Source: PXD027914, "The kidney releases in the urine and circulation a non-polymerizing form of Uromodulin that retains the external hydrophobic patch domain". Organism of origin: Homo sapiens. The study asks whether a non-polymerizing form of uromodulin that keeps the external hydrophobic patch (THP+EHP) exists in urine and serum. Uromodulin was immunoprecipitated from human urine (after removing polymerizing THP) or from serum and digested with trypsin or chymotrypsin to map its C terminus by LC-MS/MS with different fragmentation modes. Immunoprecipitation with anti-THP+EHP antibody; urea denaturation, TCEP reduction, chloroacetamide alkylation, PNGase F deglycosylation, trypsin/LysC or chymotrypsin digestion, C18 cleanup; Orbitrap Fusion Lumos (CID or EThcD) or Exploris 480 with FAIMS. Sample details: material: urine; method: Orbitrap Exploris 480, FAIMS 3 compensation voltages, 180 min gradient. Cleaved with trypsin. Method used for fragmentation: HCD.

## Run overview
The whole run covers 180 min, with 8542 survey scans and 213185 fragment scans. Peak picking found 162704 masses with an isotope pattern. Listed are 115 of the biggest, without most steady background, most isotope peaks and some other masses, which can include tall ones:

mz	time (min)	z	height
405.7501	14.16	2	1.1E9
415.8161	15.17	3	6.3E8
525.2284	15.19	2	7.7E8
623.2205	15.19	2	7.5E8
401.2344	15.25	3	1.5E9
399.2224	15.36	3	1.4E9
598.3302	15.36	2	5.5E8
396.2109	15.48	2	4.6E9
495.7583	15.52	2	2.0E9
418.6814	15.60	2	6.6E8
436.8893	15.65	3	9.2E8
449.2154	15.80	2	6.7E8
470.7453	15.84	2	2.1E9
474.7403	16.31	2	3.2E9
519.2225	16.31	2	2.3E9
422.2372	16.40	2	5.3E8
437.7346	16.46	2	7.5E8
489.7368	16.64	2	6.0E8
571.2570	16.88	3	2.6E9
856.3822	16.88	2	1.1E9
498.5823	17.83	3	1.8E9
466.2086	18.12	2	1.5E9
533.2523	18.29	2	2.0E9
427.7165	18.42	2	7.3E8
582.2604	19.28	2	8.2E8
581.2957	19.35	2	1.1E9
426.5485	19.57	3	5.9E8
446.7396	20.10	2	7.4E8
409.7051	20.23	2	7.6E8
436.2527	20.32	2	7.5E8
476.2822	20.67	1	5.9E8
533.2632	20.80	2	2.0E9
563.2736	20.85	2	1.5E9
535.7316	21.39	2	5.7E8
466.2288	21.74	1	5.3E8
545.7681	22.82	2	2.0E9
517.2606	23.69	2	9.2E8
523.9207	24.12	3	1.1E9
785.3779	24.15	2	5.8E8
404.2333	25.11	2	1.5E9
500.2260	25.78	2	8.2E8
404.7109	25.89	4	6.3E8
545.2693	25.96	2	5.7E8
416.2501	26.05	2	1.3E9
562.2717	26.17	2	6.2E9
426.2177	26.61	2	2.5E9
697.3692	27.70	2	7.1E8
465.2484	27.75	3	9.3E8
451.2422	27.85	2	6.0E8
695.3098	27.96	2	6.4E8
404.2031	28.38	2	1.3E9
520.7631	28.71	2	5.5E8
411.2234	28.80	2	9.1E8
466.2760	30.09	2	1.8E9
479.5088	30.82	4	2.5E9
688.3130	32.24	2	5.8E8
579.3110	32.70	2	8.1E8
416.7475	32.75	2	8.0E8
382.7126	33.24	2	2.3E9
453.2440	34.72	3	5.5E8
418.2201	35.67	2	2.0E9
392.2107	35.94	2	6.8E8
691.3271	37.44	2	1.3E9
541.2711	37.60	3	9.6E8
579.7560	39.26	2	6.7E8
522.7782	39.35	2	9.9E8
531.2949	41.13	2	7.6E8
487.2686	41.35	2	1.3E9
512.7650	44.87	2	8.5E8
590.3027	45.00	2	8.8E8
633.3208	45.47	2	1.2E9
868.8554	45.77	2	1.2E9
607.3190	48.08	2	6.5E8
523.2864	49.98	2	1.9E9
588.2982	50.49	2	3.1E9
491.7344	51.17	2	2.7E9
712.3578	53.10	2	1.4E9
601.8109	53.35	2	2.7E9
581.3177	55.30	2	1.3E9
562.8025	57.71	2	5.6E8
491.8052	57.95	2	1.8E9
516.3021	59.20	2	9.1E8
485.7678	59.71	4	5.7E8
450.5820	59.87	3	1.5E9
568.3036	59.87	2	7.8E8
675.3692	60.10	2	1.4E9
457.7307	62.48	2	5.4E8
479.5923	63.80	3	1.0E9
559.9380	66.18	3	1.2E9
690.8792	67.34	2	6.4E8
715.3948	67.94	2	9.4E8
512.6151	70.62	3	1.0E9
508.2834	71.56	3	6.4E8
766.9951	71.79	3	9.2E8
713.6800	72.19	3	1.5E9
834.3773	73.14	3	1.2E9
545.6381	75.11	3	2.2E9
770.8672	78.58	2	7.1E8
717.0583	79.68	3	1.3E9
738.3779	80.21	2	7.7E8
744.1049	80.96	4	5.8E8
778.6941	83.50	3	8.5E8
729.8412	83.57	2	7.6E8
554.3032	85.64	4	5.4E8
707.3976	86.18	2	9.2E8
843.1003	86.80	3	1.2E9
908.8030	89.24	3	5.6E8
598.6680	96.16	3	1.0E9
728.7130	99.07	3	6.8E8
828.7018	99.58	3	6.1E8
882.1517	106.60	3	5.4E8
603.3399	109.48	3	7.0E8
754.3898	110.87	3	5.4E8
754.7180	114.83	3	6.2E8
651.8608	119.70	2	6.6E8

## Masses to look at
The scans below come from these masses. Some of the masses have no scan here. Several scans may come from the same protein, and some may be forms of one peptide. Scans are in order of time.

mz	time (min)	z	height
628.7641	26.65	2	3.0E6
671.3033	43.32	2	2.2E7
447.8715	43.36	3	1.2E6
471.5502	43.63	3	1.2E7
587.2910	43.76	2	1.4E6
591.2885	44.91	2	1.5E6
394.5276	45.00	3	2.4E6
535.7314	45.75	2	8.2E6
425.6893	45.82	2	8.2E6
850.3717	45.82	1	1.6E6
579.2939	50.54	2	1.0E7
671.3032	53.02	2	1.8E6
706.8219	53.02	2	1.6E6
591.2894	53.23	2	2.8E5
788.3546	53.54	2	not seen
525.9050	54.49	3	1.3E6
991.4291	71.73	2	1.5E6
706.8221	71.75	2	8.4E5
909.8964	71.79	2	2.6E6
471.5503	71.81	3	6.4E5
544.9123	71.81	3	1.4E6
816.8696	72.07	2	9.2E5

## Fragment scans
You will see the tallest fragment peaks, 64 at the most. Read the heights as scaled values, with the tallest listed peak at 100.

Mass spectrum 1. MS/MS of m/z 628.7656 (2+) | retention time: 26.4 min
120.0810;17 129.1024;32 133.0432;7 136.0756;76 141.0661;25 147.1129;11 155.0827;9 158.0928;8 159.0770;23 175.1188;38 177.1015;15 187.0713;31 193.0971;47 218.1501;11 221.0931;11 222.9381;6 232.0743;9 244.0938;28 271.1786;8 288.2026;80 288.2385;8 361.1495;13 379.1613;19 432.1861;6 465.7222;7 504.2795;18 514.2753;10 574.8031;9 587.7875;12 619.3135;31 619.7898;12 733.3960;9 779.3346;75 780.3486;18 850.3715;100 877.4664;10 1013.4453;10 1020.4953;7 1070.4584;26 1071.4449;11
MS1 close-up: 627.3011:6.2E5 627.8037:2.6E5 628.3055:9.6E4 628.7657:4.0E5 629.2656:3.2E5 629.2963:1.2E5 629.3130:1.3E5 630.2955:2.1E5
Assigned peaks:
| m/z | ion |
|---|---|
| 175.1188 | y1 +R |
| 288.2026 | y2 +L |
| 504.2795 | y4 +TD |
| 779.3346 | y6 +C(cam)D |
| 850.3715 | y7 +A |
| 1013.4453 | y8 +Y |
| 1070.4584 | y9 +G |
| 187.0713 | b2 +GE |
| 244.0938 | b3 +G |
| 158.0928 | y1-NH3 |
| 271.1786 | y2-NH3 |
| 159.0770 | a2 |
| 193.0971 | int(GY-CO) |
| 221.0931 | int(GY) |
| 232.0743 | int(AC(cam)) |
| 133.0432 | C(cam) immonium |
| 136.0756 | Y immonium |
Rank 1: GEGYAC(cam)DTDLR
P(correct): 0.99

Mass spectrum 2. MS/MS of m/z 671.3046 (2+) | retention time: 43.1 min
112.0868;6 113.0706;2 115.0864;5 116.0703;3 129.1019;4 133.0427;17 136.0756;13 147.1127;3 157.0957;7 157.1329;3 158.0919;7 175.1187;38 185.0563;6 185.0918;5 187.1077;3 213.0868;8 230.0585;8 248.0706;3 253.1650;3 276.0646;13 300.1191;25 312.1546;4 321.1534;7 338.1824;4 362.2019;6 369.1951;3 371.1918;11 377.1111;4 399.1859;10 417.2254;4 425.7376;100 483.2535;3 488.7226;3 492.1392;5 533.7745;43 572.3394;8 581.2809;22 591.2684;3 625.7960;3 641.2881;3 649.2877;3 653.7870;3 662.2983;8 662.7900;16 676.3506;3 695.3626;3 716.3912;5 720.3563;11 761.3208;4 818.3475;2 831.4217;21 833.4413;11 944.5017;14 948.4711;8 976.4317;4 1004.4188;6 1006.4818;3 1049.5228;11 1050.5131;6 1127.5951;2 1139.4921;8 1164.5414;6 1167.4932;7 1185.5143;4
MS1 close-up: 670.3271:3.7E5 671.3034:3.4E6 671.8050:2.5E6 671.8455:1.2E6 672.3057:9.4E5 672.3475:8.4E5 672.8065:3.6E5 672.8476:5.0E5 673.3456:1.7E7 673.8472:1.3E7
Assigned peaks:
| m/z | ion |
|---|---|
| 175.1187 | y1 +R |
| 338.1824 | y2 +Y |
| 581.2809 | y4 +GW |
| 369.1951 | y5 2+ +R |
| 425.7376 | y6 2+ +L |
| 483.2535 | y7 2+ +D |
| 533.7745 | y8 2+ +T |
| 276.0646 | b2 +C(cam)D |
| 377.1111 | b3 +T |
| 492.1392 | b4 +D |
| 761.3208 | b6 +LR |
| 818.3475 | b7 +G |
| 1004.4188 | b8 +W |
| 1167.4932 | b9 +Y |
| 158.0919 | y1-NH3 |
| 321.1534 | y2-NH3 |
| 720.3563 | y5-NH3 |
| 833.4413 | y6-NH3 |
| 417.2254 | y6-NH3 2+ |
| 948.4711 | y7-NH3 |
| 1049.5228 | y8-NH3 |
| 1164.5414 | y9-NH3 |
| 133.0427 | a1 |
| 248.0706 | a2 |
| 976.4317 | a8 |
| 1139.4921 | a9 |
| 662.2983 | precursor-H2O 2+ |
| 662.7900 | precursor-NH3 2+ |
| 112.0868 | R-NH3 immonium |
| 136.0756 | Y immonium |
Rank 1: C(cam)DTDLRGWYR
P(correct): 0.99

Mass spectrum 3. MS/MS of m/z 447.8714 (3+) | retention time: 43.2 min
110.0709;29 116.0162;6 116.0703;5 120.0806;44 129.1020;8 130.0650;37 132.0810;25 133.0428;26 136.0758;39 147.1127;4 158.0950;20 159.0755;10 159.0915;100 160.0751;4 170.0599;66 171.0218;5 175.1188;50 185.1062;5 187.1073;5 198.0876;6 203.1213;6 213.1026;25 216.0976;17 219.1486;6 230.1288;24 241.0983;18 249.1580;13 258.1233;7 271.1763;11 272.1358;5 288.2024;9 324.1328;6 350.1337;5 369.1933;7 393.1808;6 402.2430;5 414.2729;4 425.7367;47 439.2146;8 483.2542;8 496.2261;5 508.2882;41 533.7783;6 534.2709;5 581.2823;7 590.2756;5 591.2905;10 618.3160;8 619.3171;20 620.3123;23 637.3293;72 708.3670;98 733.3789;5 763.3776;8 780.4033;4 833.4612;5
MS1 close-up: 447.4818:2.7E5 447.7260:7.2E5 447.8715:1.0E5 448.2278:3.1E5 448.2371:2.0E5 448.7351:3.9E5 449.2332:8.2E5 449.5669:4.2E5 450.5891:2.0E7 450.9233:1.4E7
Same neutral mass as scan 2, at another charge and at about the same time. Shared peaks include that scan's y1, y4, y5 2+, y6 2+, y7 2+ and y8 2+.
Assigned peaks:
| m/z | ion |
|---|---|
| 175.1188 | y1 +R |
| 581.2823 | y4 +GWY |
| 369.1933 | y5 2+ +R |
| 425.7367 | y6 2+ +L |
| 483.2542 | y7 2+ +D |
| 533.7783 | y8 2+ +T |
| 591.2905 | y9 2+ +D |
| 158.0950 | y1-NH3 |
| 133.0428 | a1 |
| 136.0758 | Y immonium |
| 159.0915 | W immonium |
Rank 1: C(cam)DTDLRGWYR
P(correct): 0.99

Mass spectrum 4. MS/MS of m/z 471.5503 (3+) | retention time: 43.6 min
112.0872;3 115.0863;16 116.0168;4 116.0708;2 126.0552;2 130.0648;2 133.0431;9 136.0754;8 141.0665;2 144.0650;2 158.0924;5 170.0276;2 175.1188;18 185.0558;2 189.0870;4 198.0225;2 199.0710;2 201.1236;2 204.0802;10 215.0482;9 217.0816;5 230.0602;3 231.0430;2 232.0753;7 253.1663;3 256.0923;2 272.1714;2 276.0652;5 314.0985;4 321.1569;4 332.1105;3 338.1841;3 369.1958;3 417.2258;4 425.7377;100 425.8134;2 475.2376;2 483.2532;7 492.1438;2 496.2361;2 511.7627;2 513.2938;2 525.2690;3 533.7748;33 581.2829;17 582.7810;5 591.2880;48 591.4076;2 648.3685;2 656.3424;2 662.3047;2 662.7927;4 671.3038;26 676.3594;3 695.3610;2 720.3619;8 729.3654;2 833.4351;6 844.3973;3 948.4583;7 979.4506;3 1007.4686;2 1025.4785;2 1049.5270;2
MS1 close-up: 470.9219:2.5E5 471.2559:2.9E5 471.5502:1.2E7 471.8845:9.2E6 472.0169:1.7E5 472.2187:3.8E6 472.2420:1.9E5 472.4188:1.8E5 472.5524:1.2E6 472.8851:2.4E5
Compared with scan 2, the neutral mass is about 71.03 Da heavier. Recurring here: scan 2's y1, y2, y4, y5 2+, y6 2+, y7 2+ and y8 2+.
Assigned peaks:
| m/z | ion |
|---|---|
| 175.1188 | y1 +R |
| 338.1841 | y2 +Y |
| 581.2829 | y4 +GW |
| 369.1958 | y5 2+ +R |
| 425.7377 | y6 2+ +L |
| 483.2532 | y7 2+ +D |
| 533.7748 | y8 2+ +T |
| 591.2880 | y9 2+ +D |
| 671.3038 | y10 2+ +C(cam) |
| 232.0753 | b2 +AC(cam) |
| 158.0924 | y1-NH3 |
| 321.1569 | y2-NH3 |
| 720.3619 | y5-NH3 |
| 833.4351 | y6-NH3 |
| 417.2258 | y6-NH3 2+ |
| 582.7810 | y9-NH3 2+ |
| 662.3047 | y10-H2O 2+ |
| 662.7927 | y10-NH3 2+ |
| 204.0802 | a2 |
| 189.0870 | int(DT-CO) |
| 199.0710 | int(DT-H2O) |
| 217.0816 | int(DT) |
| 276.0652 | int(C(cam)D) |
| 314.0985 | int(DTD-H2O) |
| 332.1105 | int(DTD) |
| 513.2938 | int(LRGW) |
| 112.0872 | R-NH3 immonium |
| 133.0431 | C(cam) immonium |
| 136.0754 | Y immonium |
Rank 1: AC(cam)DTDLRGWYR
P(correct): 0.99

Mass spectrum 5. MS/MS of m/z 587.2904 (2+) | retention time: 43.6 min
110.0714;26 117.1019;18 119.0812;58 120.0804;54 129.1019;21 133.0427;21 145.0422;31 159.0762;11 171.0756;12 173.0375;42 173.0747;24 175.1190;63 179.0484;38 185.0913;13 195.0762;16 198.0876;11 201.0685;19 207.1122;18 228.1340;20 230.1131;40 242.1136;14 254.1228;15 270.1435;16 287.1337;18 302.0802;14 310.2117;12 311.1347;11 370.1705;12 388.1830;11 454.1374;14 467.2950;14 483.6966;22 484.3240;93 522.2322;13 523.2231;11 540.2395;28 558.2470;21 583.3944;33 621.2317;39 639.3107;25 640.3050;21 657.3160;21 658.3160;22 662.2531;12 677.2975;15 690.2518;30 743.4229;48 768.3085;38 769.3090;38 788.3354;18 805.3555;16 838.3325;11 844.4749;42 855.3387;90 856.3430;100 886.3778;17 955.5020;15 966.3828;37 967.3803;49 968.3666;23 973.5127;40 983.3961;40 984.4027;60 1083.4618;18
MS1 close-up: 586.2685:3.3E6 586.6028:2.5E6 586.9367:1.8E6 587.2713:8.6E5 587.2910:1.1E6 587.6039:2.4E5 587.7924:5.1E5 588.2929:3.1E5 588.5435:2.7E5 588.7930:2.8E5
Assigned peaks: -
Rank 1: no reliable match

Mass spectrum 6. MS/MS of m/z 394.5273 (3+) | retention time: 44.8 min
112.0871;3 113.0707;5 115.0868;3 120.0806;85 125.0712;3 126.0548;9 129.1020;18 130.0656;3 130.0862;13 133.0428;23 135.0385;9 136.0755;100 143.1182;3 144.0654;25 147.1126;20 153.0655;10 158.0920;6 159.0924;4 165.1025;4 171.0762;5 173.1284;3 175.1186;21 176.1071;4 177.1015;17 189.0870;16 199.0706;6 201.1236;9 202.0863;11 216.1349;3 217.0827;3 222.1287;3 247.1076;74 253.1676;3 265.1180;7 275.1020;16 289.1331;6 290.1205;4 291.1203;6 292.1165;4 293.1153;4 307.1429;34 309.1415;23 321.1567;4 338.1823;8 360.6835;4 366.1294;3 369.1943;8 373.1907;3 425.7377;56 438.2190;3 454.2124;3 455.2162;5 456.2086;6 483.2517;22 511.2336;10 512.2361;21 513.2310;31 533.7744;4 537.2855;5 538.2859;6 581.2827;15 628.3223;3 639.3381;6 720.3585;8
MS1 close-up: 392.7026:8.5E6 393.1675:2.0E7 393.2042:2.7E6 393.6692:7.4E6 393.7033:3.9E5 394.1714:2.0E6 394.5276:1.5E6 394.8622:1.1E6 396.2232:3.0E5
Relative to scan 3, the neutral mass is about 160.03 Da lighter. The peaks in common include scan 3's y1, y4, y5 2+, y6 2+, y7 2+ and y8 2+.
Assigned peaks:
| m/z | ion |
|---|---|
| 175.1186 | y1 +R |
| 338.1823 | y2 +Y |
| 581.2827 | y4 +GW |
| 369.1943 | y5 2+ +R |
| 425.7377 | y6 2+ +L |
| 483.2517 | y7 2+ +D |
| 533.7744 | y8 2+ +T |
| 217.0827 | b2 +DT |
| 158.0920 | y1-NH3 |
| 321.1567 | y2-NH3 |
| 720.3585 | y5-NH3 |
| 360.6835 | y5-NH3 2+ |
| 199.0706 | b2-H2O |
| 189.0870 | a2 |
| 112.0871 | R-NH3 immonium |
| 136.0755 | Y immonium |
| 159.0924 | W immonium |
Rank 1: DTDLRGWYR
P(correct): 0.99

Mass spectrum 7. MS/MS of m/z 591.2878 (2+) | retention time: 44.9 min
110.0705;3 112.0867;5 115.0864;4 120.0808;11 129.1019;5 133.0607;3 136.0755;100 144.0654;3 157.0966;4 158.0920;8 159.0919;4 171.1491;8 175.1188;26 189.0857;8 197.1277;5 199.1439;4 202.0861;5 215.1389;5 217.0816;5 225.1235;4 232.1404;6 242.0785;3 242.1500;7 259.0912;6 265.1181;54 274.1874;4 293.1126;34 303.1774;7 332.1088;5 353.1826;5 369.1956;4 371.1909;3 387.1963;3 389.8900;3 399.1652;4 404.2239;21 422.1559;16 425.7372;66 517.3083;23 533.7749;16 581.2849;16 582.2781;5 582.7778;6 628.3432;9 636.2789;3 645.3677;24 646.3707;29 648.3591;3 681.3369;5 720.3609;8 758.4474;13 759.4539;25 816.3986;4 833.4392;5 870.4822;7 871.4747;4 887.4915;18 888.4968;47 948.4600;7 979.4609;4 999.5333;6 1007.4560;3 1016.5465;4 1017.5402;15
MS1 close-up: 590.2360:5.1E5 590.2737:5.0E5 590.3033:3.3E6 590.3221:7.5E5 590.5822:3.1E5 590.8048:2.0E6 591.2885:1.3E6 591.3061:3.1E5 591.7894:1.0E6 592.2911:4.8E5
The same neutral mass as scan 6, at another charge and at about the same time. Shared peaks include that scan's b2, y1, y4, y5 2+, y6 2+ and y8 2+.
Assigned peaks:
| m/z | ion |
|---|---|
| 175.1188 | y1 +R |
| 581.2849 | y4 +GWY |
| 369.1956 | y5 2+ +R |
| 425.7372 | y6 2+ +L |
| 533.7749 | y8 2+ +TD |
| 217.0816 | b2 +DT |
| 332.1088 | b3 +D |
| 1007.4560 | b8 |
| 158.0920 | y1-NH3 |
| 720.3609 | y5-NH3 |
| 833.4392 | y6-NH3 |
| 948.4600 | y7-NH3 |
| 189.0857 | a2 |
| 979.4609 | a8 |
| 582.2781 | precursor-H2O 2+ |
| 582.7778 | precursor-NH3 2+ |
| 112.0867 | R-NH3 immonium |
| 136.0755 | Y immonium |
| 159.0919 | W immonium |
Rank 1: DTDLRGWYR
P(correct): 0.99

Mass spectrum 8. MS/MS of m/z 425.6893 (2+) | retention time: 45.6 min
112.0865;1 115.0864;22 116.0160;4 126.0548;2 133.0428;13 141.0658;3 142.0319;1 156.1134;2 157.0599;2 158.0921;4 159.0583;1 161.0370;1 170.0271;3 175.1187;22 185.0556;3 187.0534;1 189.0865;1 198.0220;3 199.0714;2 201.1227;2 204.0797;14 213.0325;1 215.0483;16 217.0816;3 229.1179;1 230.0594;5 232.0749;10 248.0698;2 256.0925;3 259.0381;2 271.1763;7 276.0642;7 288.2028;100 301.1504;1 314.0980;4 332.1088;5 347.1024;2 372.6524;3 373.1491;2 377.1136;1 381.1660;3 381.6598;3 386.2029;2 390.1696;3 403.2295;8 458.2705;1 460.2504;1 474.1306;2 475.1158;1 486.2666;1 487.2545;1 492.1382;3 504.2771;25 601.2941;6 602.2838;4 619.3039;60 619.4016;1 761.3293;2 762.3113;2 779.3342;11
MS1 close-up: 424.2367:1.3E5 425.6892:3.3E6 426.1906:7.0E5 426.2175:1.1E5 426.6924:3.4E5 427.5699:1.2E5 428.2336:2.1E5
Against scan 1, this peptide measures about 406.15 Da lighter. Shared peaks include scan 1's y1, y2, y4 and y6.
Assigned peaks:
| m/z | ion |
|---|---|
| 175.1187 | y1 +R |
| 288.2028 | y2 +L |
| 403.2295 | y3 +D |
| 504.2771 | y4 +T |
| 619.3039 | y5 +D |
| 779.3342 | y6 +C(cam) |
| 390.1696 | y6 2+ |
| 232.0749 | b2 +AC(cam) |
| 347.1024 | b3 +D |
| 158.0921 | y1-NH3 |
| 271.1763 | y2-NH3 |
| 386.2029 | y3-NH3 |
| 486.2666 | y4-H2O |
| 487.2545 | y4-NH3 |
| 601.2941 | y5-H2O |
| 301.1504 | y5-H2O 2+ |
| 761.3293 | y6-H2O |
| 762.3113 | y6-NH3 |
| 381.1660 | y6-H2O 2+ |
| 381.6598 | y6-NH3 2+ |
| 204.0797 | a2 |
| 189.0865 | int(DT-CO) |
| 199.0714 | int(DT-H2O) |
| 201.1227 | int(DL-CO) |
| 217.0816 | int(DT) |
| 229.1179 | int(DL) |
| 248.0698 | int(C(cam)D-CO) |
| 276.0642 | int(C(cam)D) |
| 314.0980 | int(DTD-H2O) |
| 332.1088 | int(DTD) |
| 377.1136 | int(C(cam)DT) |
| 492.1382 | int(C(cam)DTD) |
| 112.0865 | R-NH3 immonium |
| 133.0428 | C(cam) immonium |
Rank 1: AC(cam)DTDLR
P(correct): 0.99

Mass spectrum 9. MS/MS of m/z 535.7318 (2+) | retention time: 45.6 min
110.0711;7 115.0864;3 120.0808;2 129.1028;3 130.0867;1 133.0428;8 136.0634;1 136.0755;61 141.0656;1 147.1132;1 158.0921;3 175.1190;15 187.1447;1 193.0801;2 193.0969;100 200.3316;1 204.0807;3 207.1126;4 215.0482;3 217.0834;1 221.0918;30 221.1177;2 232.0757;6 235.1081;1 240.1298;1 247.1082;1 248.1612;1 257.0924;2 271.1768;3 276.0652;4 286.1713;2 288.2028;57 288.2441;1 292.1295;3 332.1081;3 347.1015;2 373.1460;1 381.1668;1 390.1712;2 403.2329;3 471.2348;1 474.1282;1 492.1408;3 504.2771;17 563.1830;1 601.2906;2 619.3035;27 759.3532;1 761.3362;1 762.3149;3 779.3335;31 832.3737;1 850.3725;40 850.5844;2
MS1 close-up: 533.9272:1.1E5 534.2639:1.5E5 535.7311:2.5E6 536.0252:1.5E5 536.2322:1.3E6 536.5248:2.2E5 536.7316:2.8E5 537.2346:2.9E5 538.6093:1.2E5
Compared with scan 1, this peptide measures about 186.07 Da lighter. Shared peaks include scan 1's y1, y2, y4, y6 and y7.
Assigned peaks:
| m/z | ion |
|---|---|
| 175.1190 | y1 +R |
| 288.2028 | y2 +L |
| 403.2329 | y3 +D |
| 504.2771 | y4 +T |
| 619.3035 | y5 +D |
| 779.3335 | y6 +C(cam) |
| 390.1712 | y6 2+ |
| 850.3725 | y7 +A |
| 221.0918 | b2 +GY |
| 292.1295 | b3 +A |
| 158.0921 | y1-NH3 |
| 271.1768 | y2-NH3 |
| 601.2906 | y5-H2O |
| 762.3149 | y6-NH3 |
| 381.1668 | y6-H2O 2+ |
| 193.0969 | a2 |
| 204.0807 | int(AC(cam)-CO) |
| 207.1126 | int(YA-CO) |
| 217.0834 | int(DT) |
| 232.0757 | int(AC(cam)) |
| 235.1081 | int(YA) |
| 276.0652 | int(C(cam)D) |
| 332.1081 | int(DTD) |
| 347.1015 | int(AC(cam)D) |
| 492.1408 | int(C(cam)DTD) |
| 133.0428 | C(cam) immonium |
| 136.0755 | Y immonium |
Rank 1: GYAC(cam)DTDLR
P(correct): 0.99

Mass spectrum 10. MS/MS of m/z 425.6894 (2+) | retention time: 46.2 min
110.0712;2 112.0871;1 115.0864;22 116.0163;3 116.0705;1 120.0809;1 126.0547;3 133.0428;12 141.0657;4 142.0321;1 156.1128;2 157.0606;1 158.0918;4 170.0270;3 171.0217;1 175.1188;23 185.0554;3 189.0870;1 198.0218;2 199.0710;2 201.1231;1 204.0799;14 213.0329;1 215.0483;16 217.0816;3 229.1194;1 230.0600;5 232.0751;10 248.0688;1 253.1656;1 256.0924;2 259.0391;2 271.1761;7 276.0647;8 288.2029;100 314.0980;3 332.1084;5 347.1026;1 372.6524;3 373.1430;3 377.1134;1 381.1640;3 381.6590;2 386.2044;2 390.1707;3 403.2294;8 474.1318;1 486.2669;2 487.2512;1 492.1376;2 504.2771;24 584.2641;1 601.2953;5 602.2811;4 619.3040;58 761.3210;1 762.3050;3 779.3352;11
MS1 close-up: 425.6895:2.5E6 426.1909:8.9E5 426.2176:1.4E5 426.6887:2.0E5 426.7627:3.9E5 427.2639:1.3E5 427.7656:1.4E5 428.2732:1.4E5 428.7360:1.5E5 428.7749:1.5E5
The same precursor as scan 8. Recurring here: that scan's b3, y1, y2, y3, y4, y5, y6 and y6 2+.
Assigned peaks:
| m/z | ion |
|---|---|
| 175.1188 | y1 +R |
| 288.2029 | y2 +L |
| 403.2294 | y3 +D |
| 504.2771 | y4 +T |
| 619.3040 | y5 +D |
| 779.3352 | y6 +C(cam) |
| 390.1707 | y6 2+ |
| 232.0751 | b2 +AC(cam) |
| 347.1026 | b3 +D |
| 158.0918 | y1-NH3 |
| 271.1761 | y2-NH3 |
| 386.2044 | y3-NH3 |
| 486.2669 | y4-H2O |
| 487.2512 | y4-NH3 |
| 601.2953 | y5-H2O |
| 602.2811 | y5-NH3 |
| 761.3210 | y6-H2O |
| 762.3050 | y6-NH3 |
| 381.1640 | y6-H2O 2+ |
| 381.6590 | y6-NH3 2+ |
| 204.0799 | a2 |
| 189.0870 | int(DT-CO) |
| 199.0710 | int(DT-H2O) |
| 201.1231 | int(DL-CO) |
| 217.0816 | int(DT) |
| 229.1194 | int(DL) |
| 248.0688 | int(C(cam)D-CO) |
| 276.0647 | int(C(cam)D) |
| 314.0980 | int(DTD-H2O) |
| 332.1084 | int(DTD) |
| 377.1134 | int(C(cam)DT) |
| 492.1376 | int(C(cam)DTD) |
| 112.0871 | R-NH3 immonium |
| 133.0428 | C(cam) immonium |
Rank 1: AC(cam)DTDLR
P(correct): 0.99

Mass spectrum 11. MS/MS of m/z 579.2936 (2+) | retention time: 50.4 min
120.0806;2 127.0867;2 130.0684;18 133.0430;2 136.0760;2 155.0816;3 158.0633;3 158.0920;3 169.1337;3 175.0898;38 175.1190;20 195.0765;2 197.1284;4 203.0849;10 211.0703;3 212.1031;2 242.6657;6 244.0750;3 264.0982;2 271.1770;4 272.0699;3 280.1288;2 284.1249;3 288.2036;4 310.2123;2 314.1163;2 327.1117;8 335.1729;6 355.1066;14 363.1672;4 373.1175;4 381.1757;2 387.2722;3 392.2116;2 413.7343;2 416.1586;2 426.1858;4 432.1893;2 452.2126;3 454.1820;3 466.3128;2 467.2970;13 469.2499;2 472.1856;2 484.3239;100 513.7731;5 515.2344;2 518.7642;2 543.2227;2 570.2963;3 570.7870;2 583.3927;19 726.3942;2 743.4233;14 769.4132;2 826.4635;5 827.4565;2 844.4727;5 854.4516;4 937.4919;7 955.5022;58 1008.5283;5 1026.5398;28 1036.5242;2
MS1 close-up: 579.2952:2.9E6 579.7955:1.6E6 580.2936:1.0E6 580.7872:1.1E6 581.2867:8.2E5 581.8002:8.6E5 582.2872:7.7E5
Assigned peaks:
| m/z | ion |
|---|---|
| 175.1190 | y1 +R |
| 288.2036 | y2 +L |
| 387.2722 | y3 +V |
| 484.3239 | y4 +P |
| 583.3927 | y5 +V |
| 743.4233 | y6 +C(cam) |
| 844.4727 | y7 +T |
| 955.5022 | y8 +E(-h2o) |
| 1026.5398 | y9 +A |
| 513.7731 | y9 2+ |
| 203.0849 | b2 +MA |
| 314.1163 | b3 +E(-h2o) |
| 158.0920 | y1-NH3 |
| 271.1770 | y2-NH3 |
| 466.3128 | y4-H2O |
| 467.2970 | y4-NH3 |
| 726.3942 | y6-NH3 |
| 826.4635 | y7-H2O |
| 413.7343 | y7-H2O 2+ |
| 937.4919 | y8-H2O |
| 469.2499 | y8-H2O 2+ |
| 1008.5283 | y9-H2O |
| 175.0898 | a2 |
| 169.1337 | int(VP-CO) |
| 197.1284 | int(VP) |
| 284.1249 | int(AE(-h2o)T) |
| 310.2123 | int(PVL) |
| 355.1066 | int(E(-h2o)TC(cam)-H2O) |
| 373.1175 | int(E(-h2o)TC(cam)) |
| 472.1856 | int(E(-h2o)TC(cam)V) |
| 133.0430 | C(cam) immonium |
Rank 1: MAE(-h2o)TC(cam)VPVLR
P(correct): 0.75
Close rivals: MAET(-h2o)C(cam)VPVLR (prob. 0.15)
The site of the modification is ambiguous.

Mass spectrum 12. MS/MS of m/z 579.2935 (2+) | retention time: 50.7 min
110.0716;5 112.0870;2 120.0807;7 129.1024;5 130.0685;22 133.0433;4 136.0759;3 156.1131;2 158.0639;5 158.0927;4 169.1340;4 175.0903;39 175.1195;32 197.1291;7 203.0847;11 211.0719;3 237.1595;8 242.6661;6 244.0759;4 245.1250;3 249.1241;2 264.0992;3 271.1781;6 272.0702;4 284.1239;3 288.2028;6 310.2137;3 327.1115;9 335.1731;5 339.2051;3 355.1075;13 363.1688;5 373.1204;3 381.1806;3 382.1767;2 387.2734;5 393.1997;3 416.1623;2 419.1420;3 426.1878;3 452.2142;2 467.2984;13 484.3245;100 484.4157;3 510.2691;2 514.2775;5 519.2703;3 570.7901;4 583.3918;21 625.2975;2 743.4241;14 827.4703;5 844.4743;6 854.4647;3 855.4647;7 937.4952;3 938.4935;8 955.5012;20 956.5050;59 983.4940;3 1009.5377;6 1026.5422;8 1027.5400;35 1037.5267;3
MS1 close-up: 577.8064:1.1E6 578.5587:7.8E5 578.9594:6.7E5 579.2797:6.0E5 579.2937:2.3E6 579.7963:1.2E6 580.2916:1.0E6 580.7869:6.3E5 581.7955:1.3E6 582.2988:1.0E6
Assigned peaks:
| m/z | ion |
|---|---|
| 175.1195 | y1 +R |
| 288.2028 | y2 +L |
| 387.2734 | y3 +V |
| 484.3245 | y4 +P |
| 583.3918 | y5 +V |
| 743.4241 | y6 +C(cam) |
| 844.4743 | y7 +T |
| 955.5012 | y8 +E(-h2o) |
| 1026.5422 | y9 +A |
| 203.0847 | b2 +MA |
| 158.0927 | y1-NH3 |
| 271.1781 | y2-NH3 |
| 467.2984 | y4-NH3 |
| 937.4952 | y8-H2O |
| 175.0903 | a2 |
| 169.1340 | int(VP-CO) |
| 197.1291 | int(VP) |
| 284.1239 | int(AE(-h2o)T) |
| 310.2137 | int(PVL) |
| 355.1075 | int(E(-h2o)TC(cam)-H2O) |
| 373.1204 | int(E(-h2o)TC(cam)) |
| 112.0870 | R-NH3 immonium |
| 133.0433 | C(cam) immonium |
Rank 1: MAE(-h2o)TC(cam)VPVLR
P(correct): 0.85
Close rivals: other (prob. 0.15)

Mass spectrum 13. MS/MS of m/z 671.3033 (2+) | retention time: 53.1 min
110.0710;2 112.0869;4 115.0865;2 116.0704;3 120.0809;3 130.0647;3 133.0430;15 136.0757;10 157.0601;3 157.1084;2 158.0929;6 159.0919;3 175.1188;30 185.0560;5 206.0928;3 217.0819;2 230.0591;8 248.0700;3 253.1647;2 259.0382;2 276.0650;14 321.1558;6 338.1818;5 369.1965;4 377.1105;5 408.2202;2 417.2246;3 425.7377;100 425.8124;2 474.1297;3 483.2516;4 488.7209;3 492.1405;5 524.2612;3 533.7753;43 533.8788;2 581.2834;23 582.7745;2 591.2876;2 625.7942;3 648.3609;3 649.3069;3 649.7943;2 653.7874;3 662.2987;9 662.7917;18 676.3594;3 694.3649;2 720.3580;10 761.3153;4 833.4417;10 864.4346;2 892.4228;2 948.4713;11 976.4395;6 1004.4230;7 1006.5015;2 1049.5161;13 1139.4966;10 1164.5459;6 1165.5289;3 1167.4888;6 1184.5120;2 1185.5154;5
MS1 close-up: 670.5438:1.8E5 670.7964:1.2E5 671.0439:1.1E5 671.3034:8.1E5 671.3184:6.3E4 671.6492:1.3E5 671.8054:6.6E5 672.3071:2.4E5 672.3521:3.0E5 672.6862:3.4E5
Same neutral mass as scan 3, in a different charge state, but 10 min later. Recurring here: that scan's y1, y4, y5 2+, y6 2+, y7 2+, y8 2+ and y9 2+.
Assigned peaks:
| m/z | ion |
|---|---|
| 175.1188 | y1 +R |
| 338.1818 | y2 +Y |
| 524.2612 | y3 +W |
| 581.2834 | y4 +G |
| 369.1965 | y5 2+ +R |
| 425.7377 | y6 2+ +L |
| 483.2516 | y7 2+ +D |
| 533.7753 | y8 2+ +T |
| 591.2876 | y9 2+ +D |
| 276.0650 | b2 +C(cam)D |
| 377.1105 | b3 +T |
| 492.1405 | b4 +D |
| 1004.4230 | b8 |
| 1167.4888 | b9 +Y |
| 157.1084 | y1-H2O |
| 158.0929 | y1-NH3 |
| 321.1558 | y2-NH3 |
| 720.3580 | y5-NH3 |
| 833.4417 | y6-NH3 |
| 417.2246 | y6-NH3 2+ |
| 948.4713 | y7-NH3 |
| 1049.5161 | y8-NH3 |
| 1164.5459 | y9-NH3 |
| 582.7745 | y9-NH3 2+ |
| 474.1297 | b4-H2O |
| 133.0430 | a1 |
| 248.0700 | a2 |
| 1139.4966 | a9 |
| 662.2987 | precursor-H2O 2+ |
| 662.7917 | precursor-NH3 2+ |
| 217.0819 | int(DT) |
| 112.0869 | R-NH3 immonium |
| 136.0757 | Y immonium |
| 159.0919 | W immonium |
Rank 1: C(cam)DTDLRGWYR
P(correct): 0.99

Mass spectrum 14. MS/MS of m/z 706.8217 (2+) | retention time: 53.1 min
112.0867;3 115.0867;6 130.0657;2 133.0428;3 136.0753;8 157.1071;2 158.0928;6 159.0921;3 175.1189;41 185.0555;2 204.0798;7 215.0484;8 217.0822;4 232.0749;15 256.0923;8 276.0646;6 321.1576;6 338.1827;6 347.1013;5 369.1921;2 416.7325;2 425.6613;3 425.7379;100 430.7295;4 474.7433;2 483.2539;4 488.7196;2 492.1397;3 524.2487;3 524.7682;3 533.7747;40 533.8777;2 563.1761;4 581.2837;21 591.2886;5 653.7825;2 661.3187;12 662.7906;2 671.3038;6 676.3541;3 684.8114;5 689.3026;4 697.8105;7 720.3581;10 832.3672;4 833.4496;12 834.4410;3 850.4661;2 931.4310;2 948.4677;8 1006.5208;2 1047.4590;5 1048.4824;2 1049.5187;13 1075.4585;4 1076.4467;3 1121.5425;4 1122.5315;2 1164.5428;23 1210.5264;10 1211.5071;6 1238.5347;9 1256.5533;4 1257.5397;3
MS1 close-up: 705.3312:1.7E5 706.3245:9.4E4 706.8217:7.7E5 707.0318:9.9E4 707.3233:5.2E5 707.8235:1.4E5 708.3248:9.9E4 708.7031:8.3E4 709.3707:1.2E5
The same neutral mass as scan 4, at another charge, but 10 min later. The peaks in common include scan 4's y2, y4, y5 2+, y6 2+, y7 2+, y8 2+, y9 2+ and y10 2+.
Assigned peaks:
| m/z | ion |
|---|---|
| 175.1189 | y1 +R |
| 338.1827 | y2 +Y |
| 581.2837 | y4 +GW |
| 369.1921 | y5 2+ +R |
| 850.4661 | y6 +L |
| 425.7379 | y6 2+ |
| 483.2539 | y7 2+ +D |
| 533.7747 | y8 2+ +T |
| 591.2886 | y9 2+ +D |
| 671.3038 | y10 2+ +C(cam) |
| 232.0749 | b2 +AC(cam) |
| 347.1013 | b3 +D |
| 563.1761 | b5 +TD |
| 832.3672 | b7 +LR |
| 1075.4585 | b9 +GW |
| 1238.5347 | b10 +Y |
| 157.1071 | y1-H2O |
| 158.0928 | y1-NH3 |
| 321.1576 | y2-NH3 |
| 720.3581 | y5-NH3 |
| 833.4496 | y6-NH3 |
| 948.4677 | y7-NH3 |
| 474.7433 | y7-NH3 2+ |
| 1049.5187 | y8-NH3 |
| 524.7682 | y8-H2O 2+ |
| 1164.5428 | y9-NH3 |
| 662.7906 | y10-NH3 2+ |
| 204.0798 | a2 |
| 1210.5264 | a10 |
| 697.8105 | precursor-H2O 2+ |
| 217.0822 | int(DT) |
| 276.0646 | int(C(cam)D) |
| 492.1397 | int(C(cam)DTD) |
| 112.0867 | R-NH3 immonium |
| 133.0428 | C(cam) immonium |
| 136.0753 | Y immonium |
| 159.0921 | W immonium |
Rank 1: AC(cam)DTDLRGWYR
P(correct): 0.99

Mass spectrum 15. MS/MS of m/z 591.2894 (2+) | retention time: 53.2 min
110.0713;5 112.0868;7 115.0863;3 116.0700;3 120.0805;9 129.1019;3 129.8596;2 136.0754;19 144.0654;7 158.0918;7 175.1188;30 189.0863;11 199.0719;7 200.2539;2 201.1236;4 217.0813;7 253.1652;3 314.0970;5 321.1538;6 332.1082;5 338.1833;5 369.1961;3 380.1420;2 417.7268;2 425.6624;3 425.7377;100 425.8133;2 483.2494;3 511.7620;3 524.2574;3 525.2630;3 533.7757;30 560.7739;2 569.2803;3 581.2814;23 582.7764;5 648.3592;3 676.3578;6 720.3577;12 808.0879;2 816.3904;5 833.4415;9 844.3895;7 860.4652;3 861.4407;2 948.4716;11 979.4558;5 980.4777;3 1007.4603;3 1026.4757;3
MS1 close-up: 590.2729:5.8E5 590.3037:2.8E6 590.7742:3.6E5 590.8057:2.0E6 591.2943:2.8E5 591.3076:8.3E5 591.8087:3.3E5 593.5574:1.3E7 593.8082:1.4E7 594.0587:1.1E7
Same precursor as scan 7, but 8 min later. Recurring here: scan 7's b2, b3, b8, y1, y4, y5 2+, y6 2+ and y8 2+.
Assigned peaks:
| m/z | ion |
|---|---|
| 175.1188 | y1 +R |
| 338.1833 | y2 +Y |
| 524.2574 | y3 +W |
| 581.2814 | y4 +G |
| 369.1961 | y5 2+ +R |
| 425.7377 | y6 2+ +L |
| 483.2494 | y7 2+ +D |
| 533.7757 | y8 2+ +T |
| 217.0813 | b2 +DT |
| 332.1082 | b3 +D |
| 844.3895 | b7 |
| 1007.4603 | b8 +Y |
| 158.0918 | y1-NH3 |
| 321.1538 | y2-NH3 |
| 720.3577 | y5-NH3 |
| 833.4415 | y6-NH3 |
| 948.4716 | y7-NH3 |
| 525.2630 | y8-NH3 2+ |
| 199.0719 | b2-H2O |
| 314.0970 | b3-H2O |
| 189.0863 | a2 |
| 979.4558 | a8 |
| 582.7764 | precursor-NH3 2+ |
| 112.0868 | R-NH3 immonium |
| 136.0754 | Y immonium |
Rank 1: DTDLRGWYR
P(correct): 0.99

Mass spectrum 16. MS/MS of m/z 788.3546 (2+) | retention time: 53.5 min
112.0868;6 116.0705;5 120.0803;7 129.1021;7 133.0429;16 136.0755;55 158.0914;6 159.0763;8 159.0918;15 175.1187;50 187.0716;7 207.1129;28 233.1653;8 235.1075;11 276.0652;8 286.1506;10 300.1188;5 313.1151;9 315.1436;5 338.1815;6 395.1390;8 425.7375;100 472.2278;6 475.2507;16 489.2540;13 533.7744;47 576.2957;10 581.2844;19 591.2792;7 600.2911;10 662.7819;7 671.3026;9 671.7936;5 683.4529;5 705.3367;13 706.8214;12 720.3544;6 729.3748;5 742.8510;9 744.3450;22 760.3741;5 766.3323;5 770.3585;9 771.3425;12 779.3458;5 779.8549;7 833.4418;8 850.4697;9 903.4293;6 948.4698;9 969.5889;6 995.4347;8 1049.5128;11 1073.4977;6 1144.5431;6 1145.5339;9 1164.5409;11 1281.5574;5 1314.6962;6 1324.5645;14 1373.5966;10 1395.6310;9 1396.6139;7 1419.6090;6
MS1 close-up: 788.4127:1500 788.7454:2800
Relative to scan 4, this peptide measures about 163.07 Da heavier. Recurring here: scan 4's y1, y2, y4, y6 2+, y8 2+ and y10 2+. Moved by the same mass: scan 4's b2 to 395.1390 (b3 here).
Assigned peaks:
| m/z | ion |
|---|---|
| 175.1187 | y1 +R |
| 338.1815 | y2 +Y |
| 581.2844 | y4 +GW |
| 850.4697 | y6 +LR |
| 425.7375 | y6 2+ |
| 533.7744 | y8 2+ +TD |
| 671.3026 | y10 2+ +C(cam)D |
| 706.8214 | y11 2+ +A |
| 235.1075 | b2 +YA |
| 395.1390 | b3 +C(cam) |
| 158.0914 | y1-NH3 |
| 720.3544 | y5-NH3 |
| 833.4418 | y6-NH3 |
| 948.4698 | y7-NH3 |
| 1049.5128 | y8-NH3 |
| 1164.5409 | y9-NH3 |
| 1324.5645 | y10-NH3 |
| 207.1129 | a2 |
| 779.3458 | precursor-H2O 2+ |
| 276.0652 | int(C(cam)D) |
| 112.0868 | R-NH3 immonium |
| 133.0429 | C(cam) immonium |
| 136.0755 | Y immonium |
| 159.0918 | W immonium |
Rank 1: YAC(cam)DTDLRGWYR
P(correct): 0.99

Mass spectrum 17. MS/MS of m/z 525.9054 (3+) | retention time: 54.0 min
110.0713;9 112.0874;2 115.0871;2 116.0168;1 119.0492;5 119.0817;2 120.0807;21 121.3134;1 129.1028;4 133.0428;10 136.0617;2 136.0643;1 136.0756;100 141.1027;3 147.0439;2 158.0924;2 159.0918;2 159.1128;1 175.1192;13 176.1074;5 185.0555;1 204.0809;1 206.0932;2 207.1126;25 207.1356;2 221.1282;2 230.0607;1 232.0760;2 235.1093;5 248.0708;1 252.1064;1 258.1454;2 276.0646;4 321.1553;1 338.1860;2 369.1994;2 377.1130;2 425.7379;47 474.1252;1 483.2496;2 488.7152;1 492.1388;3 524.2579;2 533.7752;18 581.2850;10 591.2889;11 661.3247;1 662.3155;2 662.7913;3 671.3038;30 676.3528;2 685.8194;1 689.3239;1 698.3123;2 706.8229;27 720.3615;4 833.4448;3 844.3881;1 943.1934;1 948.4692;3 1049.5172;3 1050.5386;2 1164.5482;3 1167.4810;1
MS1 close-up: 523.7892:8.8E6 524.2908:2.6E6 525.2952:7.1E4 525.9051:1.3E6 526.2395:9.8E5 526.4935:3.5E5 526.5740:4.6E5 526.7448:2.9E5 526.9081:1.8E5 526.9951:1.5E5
The same neutral mass as scan 16, in a different charge state and at about the same time. Recurring here: scan 16's b2, y1, y2, y4, y6 2+, y8 2+, y10 2+ and y11 2+.
Assigned peaks:
| m/z | ion |
|---|---|
| 175.1192 | y1 +R |
| 338.1860 | y2 +Y |
| 524.2579 | y3 +W |
| 581.2850 | y4 +G |
| 369.1994 | y5 2+ +R |
| 425.7379 | y6 2+ +L |
| 483.2496 | y7 2+ +D |
| 533.7752 | y8 2+ +T |
| 591.2889 | y9 2+ +D |
| 671.3038 | y10 2+ +C(cam) |
| 706.8229 | y11 2+ +A |
| 235.1093 | b2 +YA |
| 158.0924 | y1-NH3 |
| 321.1553 | y2-NH3 |
| 720.3615 | y5-NH3 |
| 833.4448 | y6-NH3 |
| 948.4692 | y7-NH3 |
| 1049.5172 | y8-NH3 |
| 1164.5482 | y9-NH3 |
| 662.7913 | y10-NH3 2+ |
| 698.3123 | y11-NH3 2+ |
| 207.1126 | a2 |
| 204.0809 | int(AC(cam)-CO) |
| 232.0760 | int(AC(cam)) |
| 248.0708 | int(C(cam)D-CO) |
| 276.0646 | int(C(cam)D) |
| 377.1130 | int(C(cam)DT) |
| 492.1388 | int(C(cam)DTD) |
| 112.0874 | R-NH3 immonium |
| 133.0428 | C(cam) immonium |
| 136.0756 | Y immonium |
| 159.0918 | W immonium |
Rank 1: YAC(cam)DTDLRGWYR
P(correct): 0.99

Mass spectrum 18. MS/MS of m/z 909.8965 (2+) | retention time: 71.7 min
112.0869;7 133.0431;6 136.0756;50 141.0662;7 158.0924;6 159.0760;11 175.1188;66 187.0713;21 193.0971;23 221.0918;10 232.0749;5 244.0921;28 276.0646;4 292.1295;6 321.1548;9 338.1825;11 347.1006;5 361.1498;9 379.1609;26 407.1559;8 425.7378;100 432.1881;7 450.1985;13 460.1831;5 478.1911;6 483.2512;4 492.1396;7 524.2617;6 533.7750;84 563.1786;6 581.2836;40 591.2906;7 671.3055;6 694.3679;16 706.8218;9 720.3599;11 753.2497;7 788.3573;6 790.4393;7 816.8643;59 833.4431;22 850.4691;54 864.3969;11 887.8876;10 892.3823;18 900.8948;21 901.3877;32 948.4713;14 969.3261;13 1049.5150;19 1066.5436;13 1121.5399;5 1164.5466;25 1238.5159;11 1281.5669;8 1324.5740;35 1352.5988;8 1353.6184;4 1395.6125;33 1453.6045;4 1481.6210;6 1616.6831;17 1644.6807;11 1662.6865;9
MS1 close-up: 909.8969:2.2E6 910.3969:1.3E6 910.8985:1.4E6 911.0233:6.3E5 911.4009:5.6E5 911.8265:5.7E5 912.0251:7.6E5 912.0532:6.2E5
Relative to scan 16, this peptide measures about 243.08 Da heavier. The peaks in common include that scan's y1, y2, y4, y6, y8 2+, y10 2+ and y11 2+. Shifted by that mass: that scan's b2 to 478.1911 (b5 here).
Assigned peaks:
| m/z | ion |
|---|---|
| 175.1188 | y1 +R |
| 338.1825 | y2 +Y |
| 524.2617 | y3 +W |
| 581.2836 | y4 +G |
| 850.4691 | y6 +LR |
| 483.2512 | y7 2+ +D |
| 1066.5436 | y8 +T |
| 533.7750 | y8 2+ |
| 591.2906 | y9 2+ +D |
| 671.3055 | y10 2+ +C(cam) |
| 706.8218 | y11 2+ +A |
| 788.3573 | y12 2+ +Y |
| 816.8643 | y13 2+ +G |
| 187.0713 | b2 +GE |
| 244.0921 | b3 +G |
| 407.1559 | b4 +Y |
| 478.1911 | b5 +A |
| 753.2497 | b7 +C(cam)D |
| 969.3261 | b9 +TD |
| 1238.5159 | b11 +LR |
| 1481.6210 | b13 +GW |
| 1644.6807 | b14 +Y |
| 158.0924 | y1-NH3 |
| 321.1548 | y2-NH3 |
| 720.3599 | y5-NH3 |
| 833.4431 | y6-NH3 |
| 948.4713 | y7-NH3 |
| 1049.5150 | y8-NH3 |
| 1164.5466 | y9-NH3 |
| 1324.5740 | y10-NH3 |
| 1395.6125 | y11-NH3 |
| 460.1831 | b5-H2O |
| 159.0760 | a2 |
| 379.1609 | a4 |
| 450.1985 | a5 |
| 1616.6831 | a14 |
| 900.8948 | precursor-H2O 2+ |
| 901.3877 | precursor-NH3 2+ |
| 193.0971 | int(GY-CO) |
| 221.0918 | int(GY) |
| 232.0749 | int(AC(cam)) |
| 276.0646 | int(C(cam)D) |
| 292.1295 | int(GYA) |
| 347.1006 | int(AC(cam)D) |
| 492.1396 | int(C(cam)DTD) |
| 112.0869 | R-NH3 immonium |
| 133.0431 | C(cam) immonium |
| 136.0756 | Y immonium |
Rank 1: GEGYAC(cam)DTDLRGWYR
P(correct): 0.99

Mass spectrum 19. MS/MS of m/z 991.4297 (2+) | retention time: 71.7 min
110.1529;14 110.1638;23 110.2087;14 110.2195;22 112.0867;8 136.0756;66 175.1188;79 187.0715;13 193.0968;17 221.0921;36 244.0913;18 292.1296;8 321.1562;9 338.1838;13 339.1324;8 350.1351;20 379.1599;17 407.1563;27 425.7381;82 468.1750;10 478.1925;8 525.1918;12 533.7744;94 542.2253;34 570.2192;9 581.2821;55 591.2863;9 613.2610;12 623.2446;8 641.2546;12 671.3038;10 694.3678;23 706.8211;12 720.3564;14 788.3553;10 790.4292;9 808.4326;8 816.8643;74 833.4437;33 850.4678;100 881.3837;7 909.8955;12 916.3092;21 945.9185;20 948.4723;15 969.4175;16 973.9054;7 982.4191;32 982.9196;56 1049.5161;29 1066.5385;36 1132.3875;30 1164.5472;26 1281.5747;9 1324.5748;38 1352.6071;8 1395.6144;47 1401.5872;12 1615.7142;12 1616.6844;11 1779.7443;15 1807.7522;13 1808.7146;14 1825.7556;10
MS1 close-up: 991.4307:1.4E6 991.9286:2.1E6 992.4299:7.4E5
Against scan 18, the neutral mass is about 163.07 Da heavier. The peaks in common include that scan's y6, y8, y8 2+, y9 2+, y10 2+, y11 2+, y12 2+ and y13 2+. Shifted by that mass: that scan's b2 to 350.1351 (b3 here), b3 to 407.1563 (b4 here), b4 to 570.2192 (b5 here), b5 to 641.2546 (b6 here), b7 to 916.3092 (b8 here).
Assigned peaks:
| m/z | ion |
|---|---|
| 175.1188 | y1 +R |
| 338.1838 | y2 +Y |
| 581.2821 | y4 +GW |
| 850.4678 | y6 +LR |
| 1066.5385 | y8 +TD |
| 533.7744 | y8 2+ |
| 591.2863 | y9 2+ +D |
| 671.3038 | y10 2+ +C(cam) |
| 706.8211 | y11 2+ +A |
| 788.3553 | y12 2+ +Y |
| 816.8643 | y13 2+ +G |
| 881.3837 | y14 2+ +E |
| 909.8955 | y15 2+ +G |
| 221.0921 | b2 +YG |
| 350.1351 | b3 +E |
| 407.1563 | b4 +G |
| 570.2192 | b5 +Y |
| 641.2546 | b6 +A |
| 916.3092 | b8 +C(cam)D |
| 1132.3875 | b10 +TD |
| 1807.7522 | b15 |
| 321.1562 | y2-NH3 |
| 720.3564 | y5-NH3 |
| 833.4437 | y6-NH3 |
| 948.4723 | y7-NH3 |
| 1049.5161 | y8-NH3 |
| 1164.5472 | y9-NH3 |
| 1324.5748 | y10-NH3 |
| 1395.6144 | y11-NH3 |
| 623.2446 | b6-H2O |
| 193.0968 | a2 |
| 379.1599 | a4 |
| 542.2253 | a5 |
| 613.2610 | a6 |
| 1779.7443 | a15 |
| 982.4191 | precursor-H2O 2+ |
| 982.9196 | precursor-NH3 2+ |
| 187.0715 | int(GE) |
| 244.0913 | int(GEG) |
| 292.1296 | int(GYA) |
| 112.0867 | R-NH3 immonium |
| 136.0756 | Y immonium |
Rank 1: YGEGYAC(cam)DTDLRGWYR
P(correct): 0.99

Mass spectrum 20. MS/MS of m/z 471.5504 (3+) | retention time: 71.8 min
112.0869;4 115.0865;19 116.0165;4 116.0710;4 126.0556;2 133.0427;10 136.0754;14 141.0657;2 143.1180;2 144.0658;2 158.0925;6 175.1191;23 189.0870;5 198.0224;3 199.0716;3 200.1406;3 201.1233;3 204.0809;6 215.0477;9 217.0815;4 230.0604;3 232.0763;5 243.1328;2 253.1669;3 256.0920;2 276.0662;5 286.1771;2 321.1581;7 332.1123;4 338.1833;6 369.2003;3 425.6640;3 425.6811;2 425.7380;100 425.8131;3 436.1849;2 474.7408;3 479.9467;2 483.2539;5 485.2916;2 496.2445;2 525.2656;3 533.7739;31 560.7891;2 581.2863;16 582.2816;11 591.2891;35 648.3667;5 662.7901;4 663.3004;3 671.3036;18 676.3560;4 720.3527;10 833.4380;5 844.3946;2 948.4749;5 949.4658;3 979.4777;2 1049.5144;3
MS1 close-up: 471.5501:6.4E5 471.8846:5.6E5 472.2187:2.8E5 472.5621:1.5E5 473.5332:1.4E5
The same precursor as scan 4, but 28 min later. Shared peaks include scan 4's y2, y4, y5 2+, y6 2+, y7 2+, y8 2+, y9 2+ and y10 2+.
Assigned peaks:
| m/z | ion |
|---|---|
| 175.1191 | y1 +R |
| 338.1833 | y2 +Y |
| 581.2863 | y4 +GW |
| 369.2003 | y5 2+ +R |
| 425.7380 | y6 2+ +L |
| 483.2539 | y7 2+ +D |
| 533.7739 | y8 2+ +T |
| 591.2891 | y9 2+ +D |
| 671.3036 | y10 2+ +C(cam) |
| 232.0763 | b2 +AC(cam) |
| 158.0925 | y1-NH3 |
| 321.1581 | y2-NH3 |
| 720.3527 | y5-NH3 |
| 833.4380 | y6-NH3 |
| 948.4749 | y7-NH3 |
| 474.7408 | y7-NH3 2+ |
| 1049.5144 | y8-NH3 |
| 525.2656 | y8-NH3 2+ |
| 582.2816 | y9-H2O 2+ |
| 662.7901 | y10-NH3 2+ |
| 436.1849 | b8-H2O 2+ |
| 204.0809 | a2 |
| 189.0870 | int(DT-CO) |
| 199.0716 | int(DT-H2O) |
| 217.0815 | int(DT) |
| 276.0662 | int(C(cam)D) |
| 332.1123 | int(DTD) |
| 112.0869 | R-NH3 immonium |
| 133.0427 | C(cam) immonium |
| 136.0754 | Y immonium |
Rank 1: AC(cam)DTDLRGWYR
P(correct): 0.99

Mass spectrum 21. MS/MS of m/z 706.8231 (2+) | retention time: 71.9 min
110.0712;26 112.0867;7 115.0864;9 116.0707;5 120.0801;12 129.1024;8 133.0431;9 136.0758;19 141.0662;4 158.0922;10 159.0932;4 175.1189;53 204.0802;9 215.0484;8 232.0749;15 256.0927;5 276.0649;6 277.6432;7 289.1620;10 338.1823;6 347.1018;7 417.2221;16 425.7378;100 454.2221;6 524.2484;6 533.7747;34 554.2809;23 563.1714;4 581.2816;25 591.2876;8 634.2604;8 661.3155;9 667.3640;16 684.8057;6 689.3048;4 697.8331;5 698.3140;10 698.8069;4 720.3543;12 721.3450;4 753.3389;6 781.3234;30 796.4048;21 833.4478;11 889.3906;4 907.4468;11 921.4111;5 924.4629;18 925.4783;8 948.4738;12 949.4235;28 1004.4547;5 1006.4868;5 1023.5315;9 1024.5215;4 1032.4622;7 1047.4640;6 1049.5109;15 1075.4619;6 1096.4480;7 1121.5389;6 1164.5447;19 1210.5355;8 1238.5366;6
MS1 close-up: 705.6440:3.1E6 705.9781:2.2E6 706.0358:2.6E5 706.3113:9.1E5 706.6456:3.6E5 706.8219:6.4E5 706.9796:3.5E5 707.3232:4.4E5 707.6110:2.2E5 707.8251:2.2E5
The same neutral mass as scan 20, at another charge and at about the same time. The peaks in common include that scan's b2, y1, y2, y4, y6 2+, y8 2+ and y9 2+.
Assigned peaks:
| m/z | ion |
|---|---|
| 175.1189 | y1 +R |
| 338.1823 | y2 +Y |
| 581.2816 | y4 +GW |
| 425.7378 | y6 2+ +LR |
| 533.7747 | y8 2+ +TD |
| 591.2876 | y9 2+ +D |
| 232.0749 | b2 +AC(cam) |
| 347.1018 | b3 +D |
| 563.1714 | b5 +TD |
| 889.3906 | b8 +LRG |
| 1075.4619 | b9 +W |
| 158.0922 | y1-NH3 |
| 720.3543 | y5-NH3 |
| 833.4478 | y6-NH3 |
| 417.2221 | y6-NH3 2+ |
| 948.4738 | y7-NH3 |
| 1049.5109 | y8-NH3 |
| 1164.5447 | y9-NH3 |
| 204.0802 | a2 |
| 1047.4640 | a9 |
| 698.3140 | precursor-NH3 2+ |
| 276.0649 | int(C(cam)D) |
| 112.0867 | R-NH3 immonium |
| 133.0431 | C(cam) immonium |
| 136.0758 | Y immonium |
| 159.0932 | W immonium |
Rank 1: AC(cam)DTDLRGWYR
P(correct): 0.99

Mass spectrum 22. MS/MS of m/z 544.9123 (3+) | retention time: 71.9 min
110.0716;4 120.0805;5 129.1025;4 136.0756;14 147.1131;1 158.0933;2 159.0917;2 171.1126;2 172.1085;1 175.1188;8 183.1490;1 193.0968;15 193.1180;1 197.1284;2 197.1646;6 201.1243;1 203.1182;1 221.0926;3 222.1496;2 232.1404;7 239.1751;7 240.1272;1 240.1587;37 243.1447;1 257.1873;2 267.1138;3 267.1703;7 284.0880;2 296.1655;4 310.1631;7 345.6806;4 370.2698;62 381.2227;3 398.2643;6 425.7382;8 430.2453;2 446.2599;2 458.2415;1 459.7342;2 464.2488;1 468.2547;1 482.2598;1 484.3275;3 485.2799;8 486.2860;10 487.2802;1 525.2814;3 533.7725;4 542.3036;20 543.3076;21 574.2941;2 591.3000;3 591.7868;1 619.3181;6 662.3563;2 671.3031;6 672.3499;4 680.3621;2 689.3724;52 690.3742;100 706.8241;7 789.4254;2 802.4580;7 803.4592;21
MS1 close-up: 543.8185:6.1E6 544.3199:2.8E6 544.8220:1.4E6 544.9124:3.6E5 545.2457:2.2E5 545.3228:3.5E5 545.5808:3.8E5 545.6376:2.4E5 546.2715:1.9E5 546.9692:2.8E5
Relative to scan 16, this peptide measures about 57.02 Da heavier. Shared peaks include that scan's y1, y6 2+, y8 2+, y10 2+ and y11 2+.
Assigned peaks:
| m/z | ion |
|---|---|
| 175.1188 | y1 +R |
| 425.7382 | y6 2+ |
| 533.7725 | y8 2+ +TD |
| 671.3031 | y10 2+ +C(cam)D |
| 706.8241 | y11 2+ +A |
| 221.0926 | b2 +GY |
| 158.0933 | y1-NH3 |
| 193.0968 | a2 |
| 136.0756 | Y immonium |
| 159.0917 | W immonium |
Rank 1: GYAC(cam)DTDLRGWYR
P(correct): 0.85
Close rivals: other (prob. 0.15)

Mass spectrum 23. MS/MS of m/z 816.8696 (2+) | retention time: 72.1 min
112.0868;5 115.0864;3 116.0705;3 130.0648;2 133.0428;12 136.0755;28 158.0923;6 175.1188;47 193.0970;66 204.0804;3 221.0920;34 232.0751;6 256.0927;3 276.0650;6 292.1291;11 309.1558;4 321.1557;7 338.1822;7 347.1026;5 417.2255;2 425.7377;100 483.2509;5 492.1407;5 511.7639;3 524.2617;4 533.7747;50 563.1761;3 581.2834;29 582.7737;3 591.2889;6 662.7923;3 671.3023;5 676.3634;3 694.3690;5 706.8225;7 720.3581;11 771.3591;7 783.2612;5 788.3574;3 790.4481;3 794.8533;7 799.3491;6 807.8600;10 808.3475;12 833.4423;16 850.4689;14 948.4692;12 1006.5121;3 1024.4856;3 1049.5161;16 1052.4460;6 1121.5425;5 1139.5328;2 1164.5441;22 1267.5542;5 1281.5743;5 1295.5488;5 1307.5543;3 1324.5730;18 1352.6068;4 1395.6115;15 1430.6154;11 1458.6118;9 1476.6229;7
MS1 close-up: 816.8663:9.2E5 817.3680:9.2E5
Same neutral mass as scan 22, at another charge and at about the same time. Shared peaks include scan 22's b2, y1, y6 2+, y8 2+, y10 2+ and y11 2+.
Assigned peaks:
| m/z | ion |
|---|---|
| 175.1188 | y1 +R |
| 338.1822 | y2 +Y |
| 524.2617 | y3 +W |
| 581.2834 | y4 +G |
| 850.4689 | y6 +LR |
| 425.7377 | y6 2+ |
| 483.2509 | y7 2+ +D |
| 533.7747 | y8 2+ +T |
| 591.2889 | y9 2+ +D |
| 671.3023 | y10 2+ +C(cam) |
| 706.8225 | y11 2+ +A |
| 788.3574 | y12 2+ +Y |
| 221.0920 | b2 +GY |
| 292.1291 | b3 +A |
| 783.2612 | b7 |
| 1052.4460 | b9 +LR |
| 1295.5488 | b11 +GW |
| 1458.6118 | b12 +Y |
| 158.0923 | y1-NH3 |
| 321.1557 | y2-NH3 |
| 720.3581 | y5-NH3 |
| 833.4423 | y6-NH3 |
| 417.2255 | y6-NH3 2+ |
| 948.4692 | y7-NH3 |
| 1049.5161 | y8-NH3 |
| 1164.5441 | y9-NH3 |
| 582.7737 | y9-NH3 2+ |
| 1324.5730 | y10-NH3 |
| 662.7923 | y10-NH3 2+ |
| 1395.6115 | y11-NH3 |
| 193.0970 | a2 |
| 1267.5542 | a11 |
| 1430.6154 | a12 |
| 807.8600 | precursor-H2O 2+ |
| 808.3475 | precursor-NH3 2+ |
| 204.0804 | int(AC(cam)-CO) |
| 232.0751 | int(AC(cam)) |
| 276.0650 | int(C(cam)D) |
| 347.1026 | int(AC(cam)D) |
| 492.1407 | int(C(cam)DTD) |
| 112.0868 | R-NH3 immonium |
| 133.0428 | C(cam) immonium |
| 136.0755 | Y immonium |
Rank 1: GYAC(cam)DTDLRGWYR
P(correct): 0.90

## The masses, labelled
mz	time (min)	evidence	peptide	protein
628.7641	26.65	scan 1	GEGYAC(cam)DTDLR	UMOD
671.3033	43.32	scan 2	C(cam)DTDLRGWYR	UMOD
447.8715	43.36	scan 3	C(cam)DTDLRGWYR	UMOD
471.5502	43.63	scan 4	AC(cam)DTDLRGWYR	UMOD
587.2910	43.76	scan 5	unassigned	-
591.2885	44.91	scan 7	DTDLRGWYR	UMOD
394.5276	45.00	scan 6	DTDLRGWYR	UMOD
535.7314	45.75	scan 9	GYAC(cam)DTDLR	UMOD
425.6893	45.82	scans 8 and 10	AC(cam)DTDLR	UMOD
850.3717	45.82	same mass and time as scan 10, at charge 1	AC(cam)DTDLR	UMOD
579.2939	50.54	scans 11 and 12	MAE(-h2o)TC(cam)VPVLR	UMOD
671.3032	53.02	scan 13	C(cam)DTDLRGWYR	UMOD
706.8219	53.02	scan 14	AC(cam)DTDLRGWYR	UMOD
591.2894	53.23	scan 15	DTDLRGWYR	UMOD
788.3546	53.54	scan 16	YAC(cam)DTDLRGWYR	UMOD
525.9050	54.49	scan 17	YAC(cam)DTDLRGWYR	UMOD
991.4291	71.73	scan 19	YGEGYAC(cam)DTDLRGWYR	UMOD
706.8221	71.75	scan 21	AC(cam)DTDLRGWYR	UMOD
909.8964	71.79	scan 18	GEGYAC(cam)DTDLRGWYR	UMOD
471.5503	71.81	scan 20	AC(cam)DTDLRGWYR	UMOD
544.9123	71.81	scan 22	GYAC(cam)DTDLRGWYR	UMOD
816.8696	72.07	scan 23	GYAC(cam)DTDLRGWYR	UMOD

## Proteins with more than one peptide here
- Scans 1, 2, 3, 4, 6, 7, 8, 9, 10, 11, 12, 13, 14, 15, 16, 17, 18, 19, 20, 21, 22 and 23: 11 peptides of Uromodulin (UMOD, P07911). These scans cover residues 189-204 and 213-222 of its 640 residues.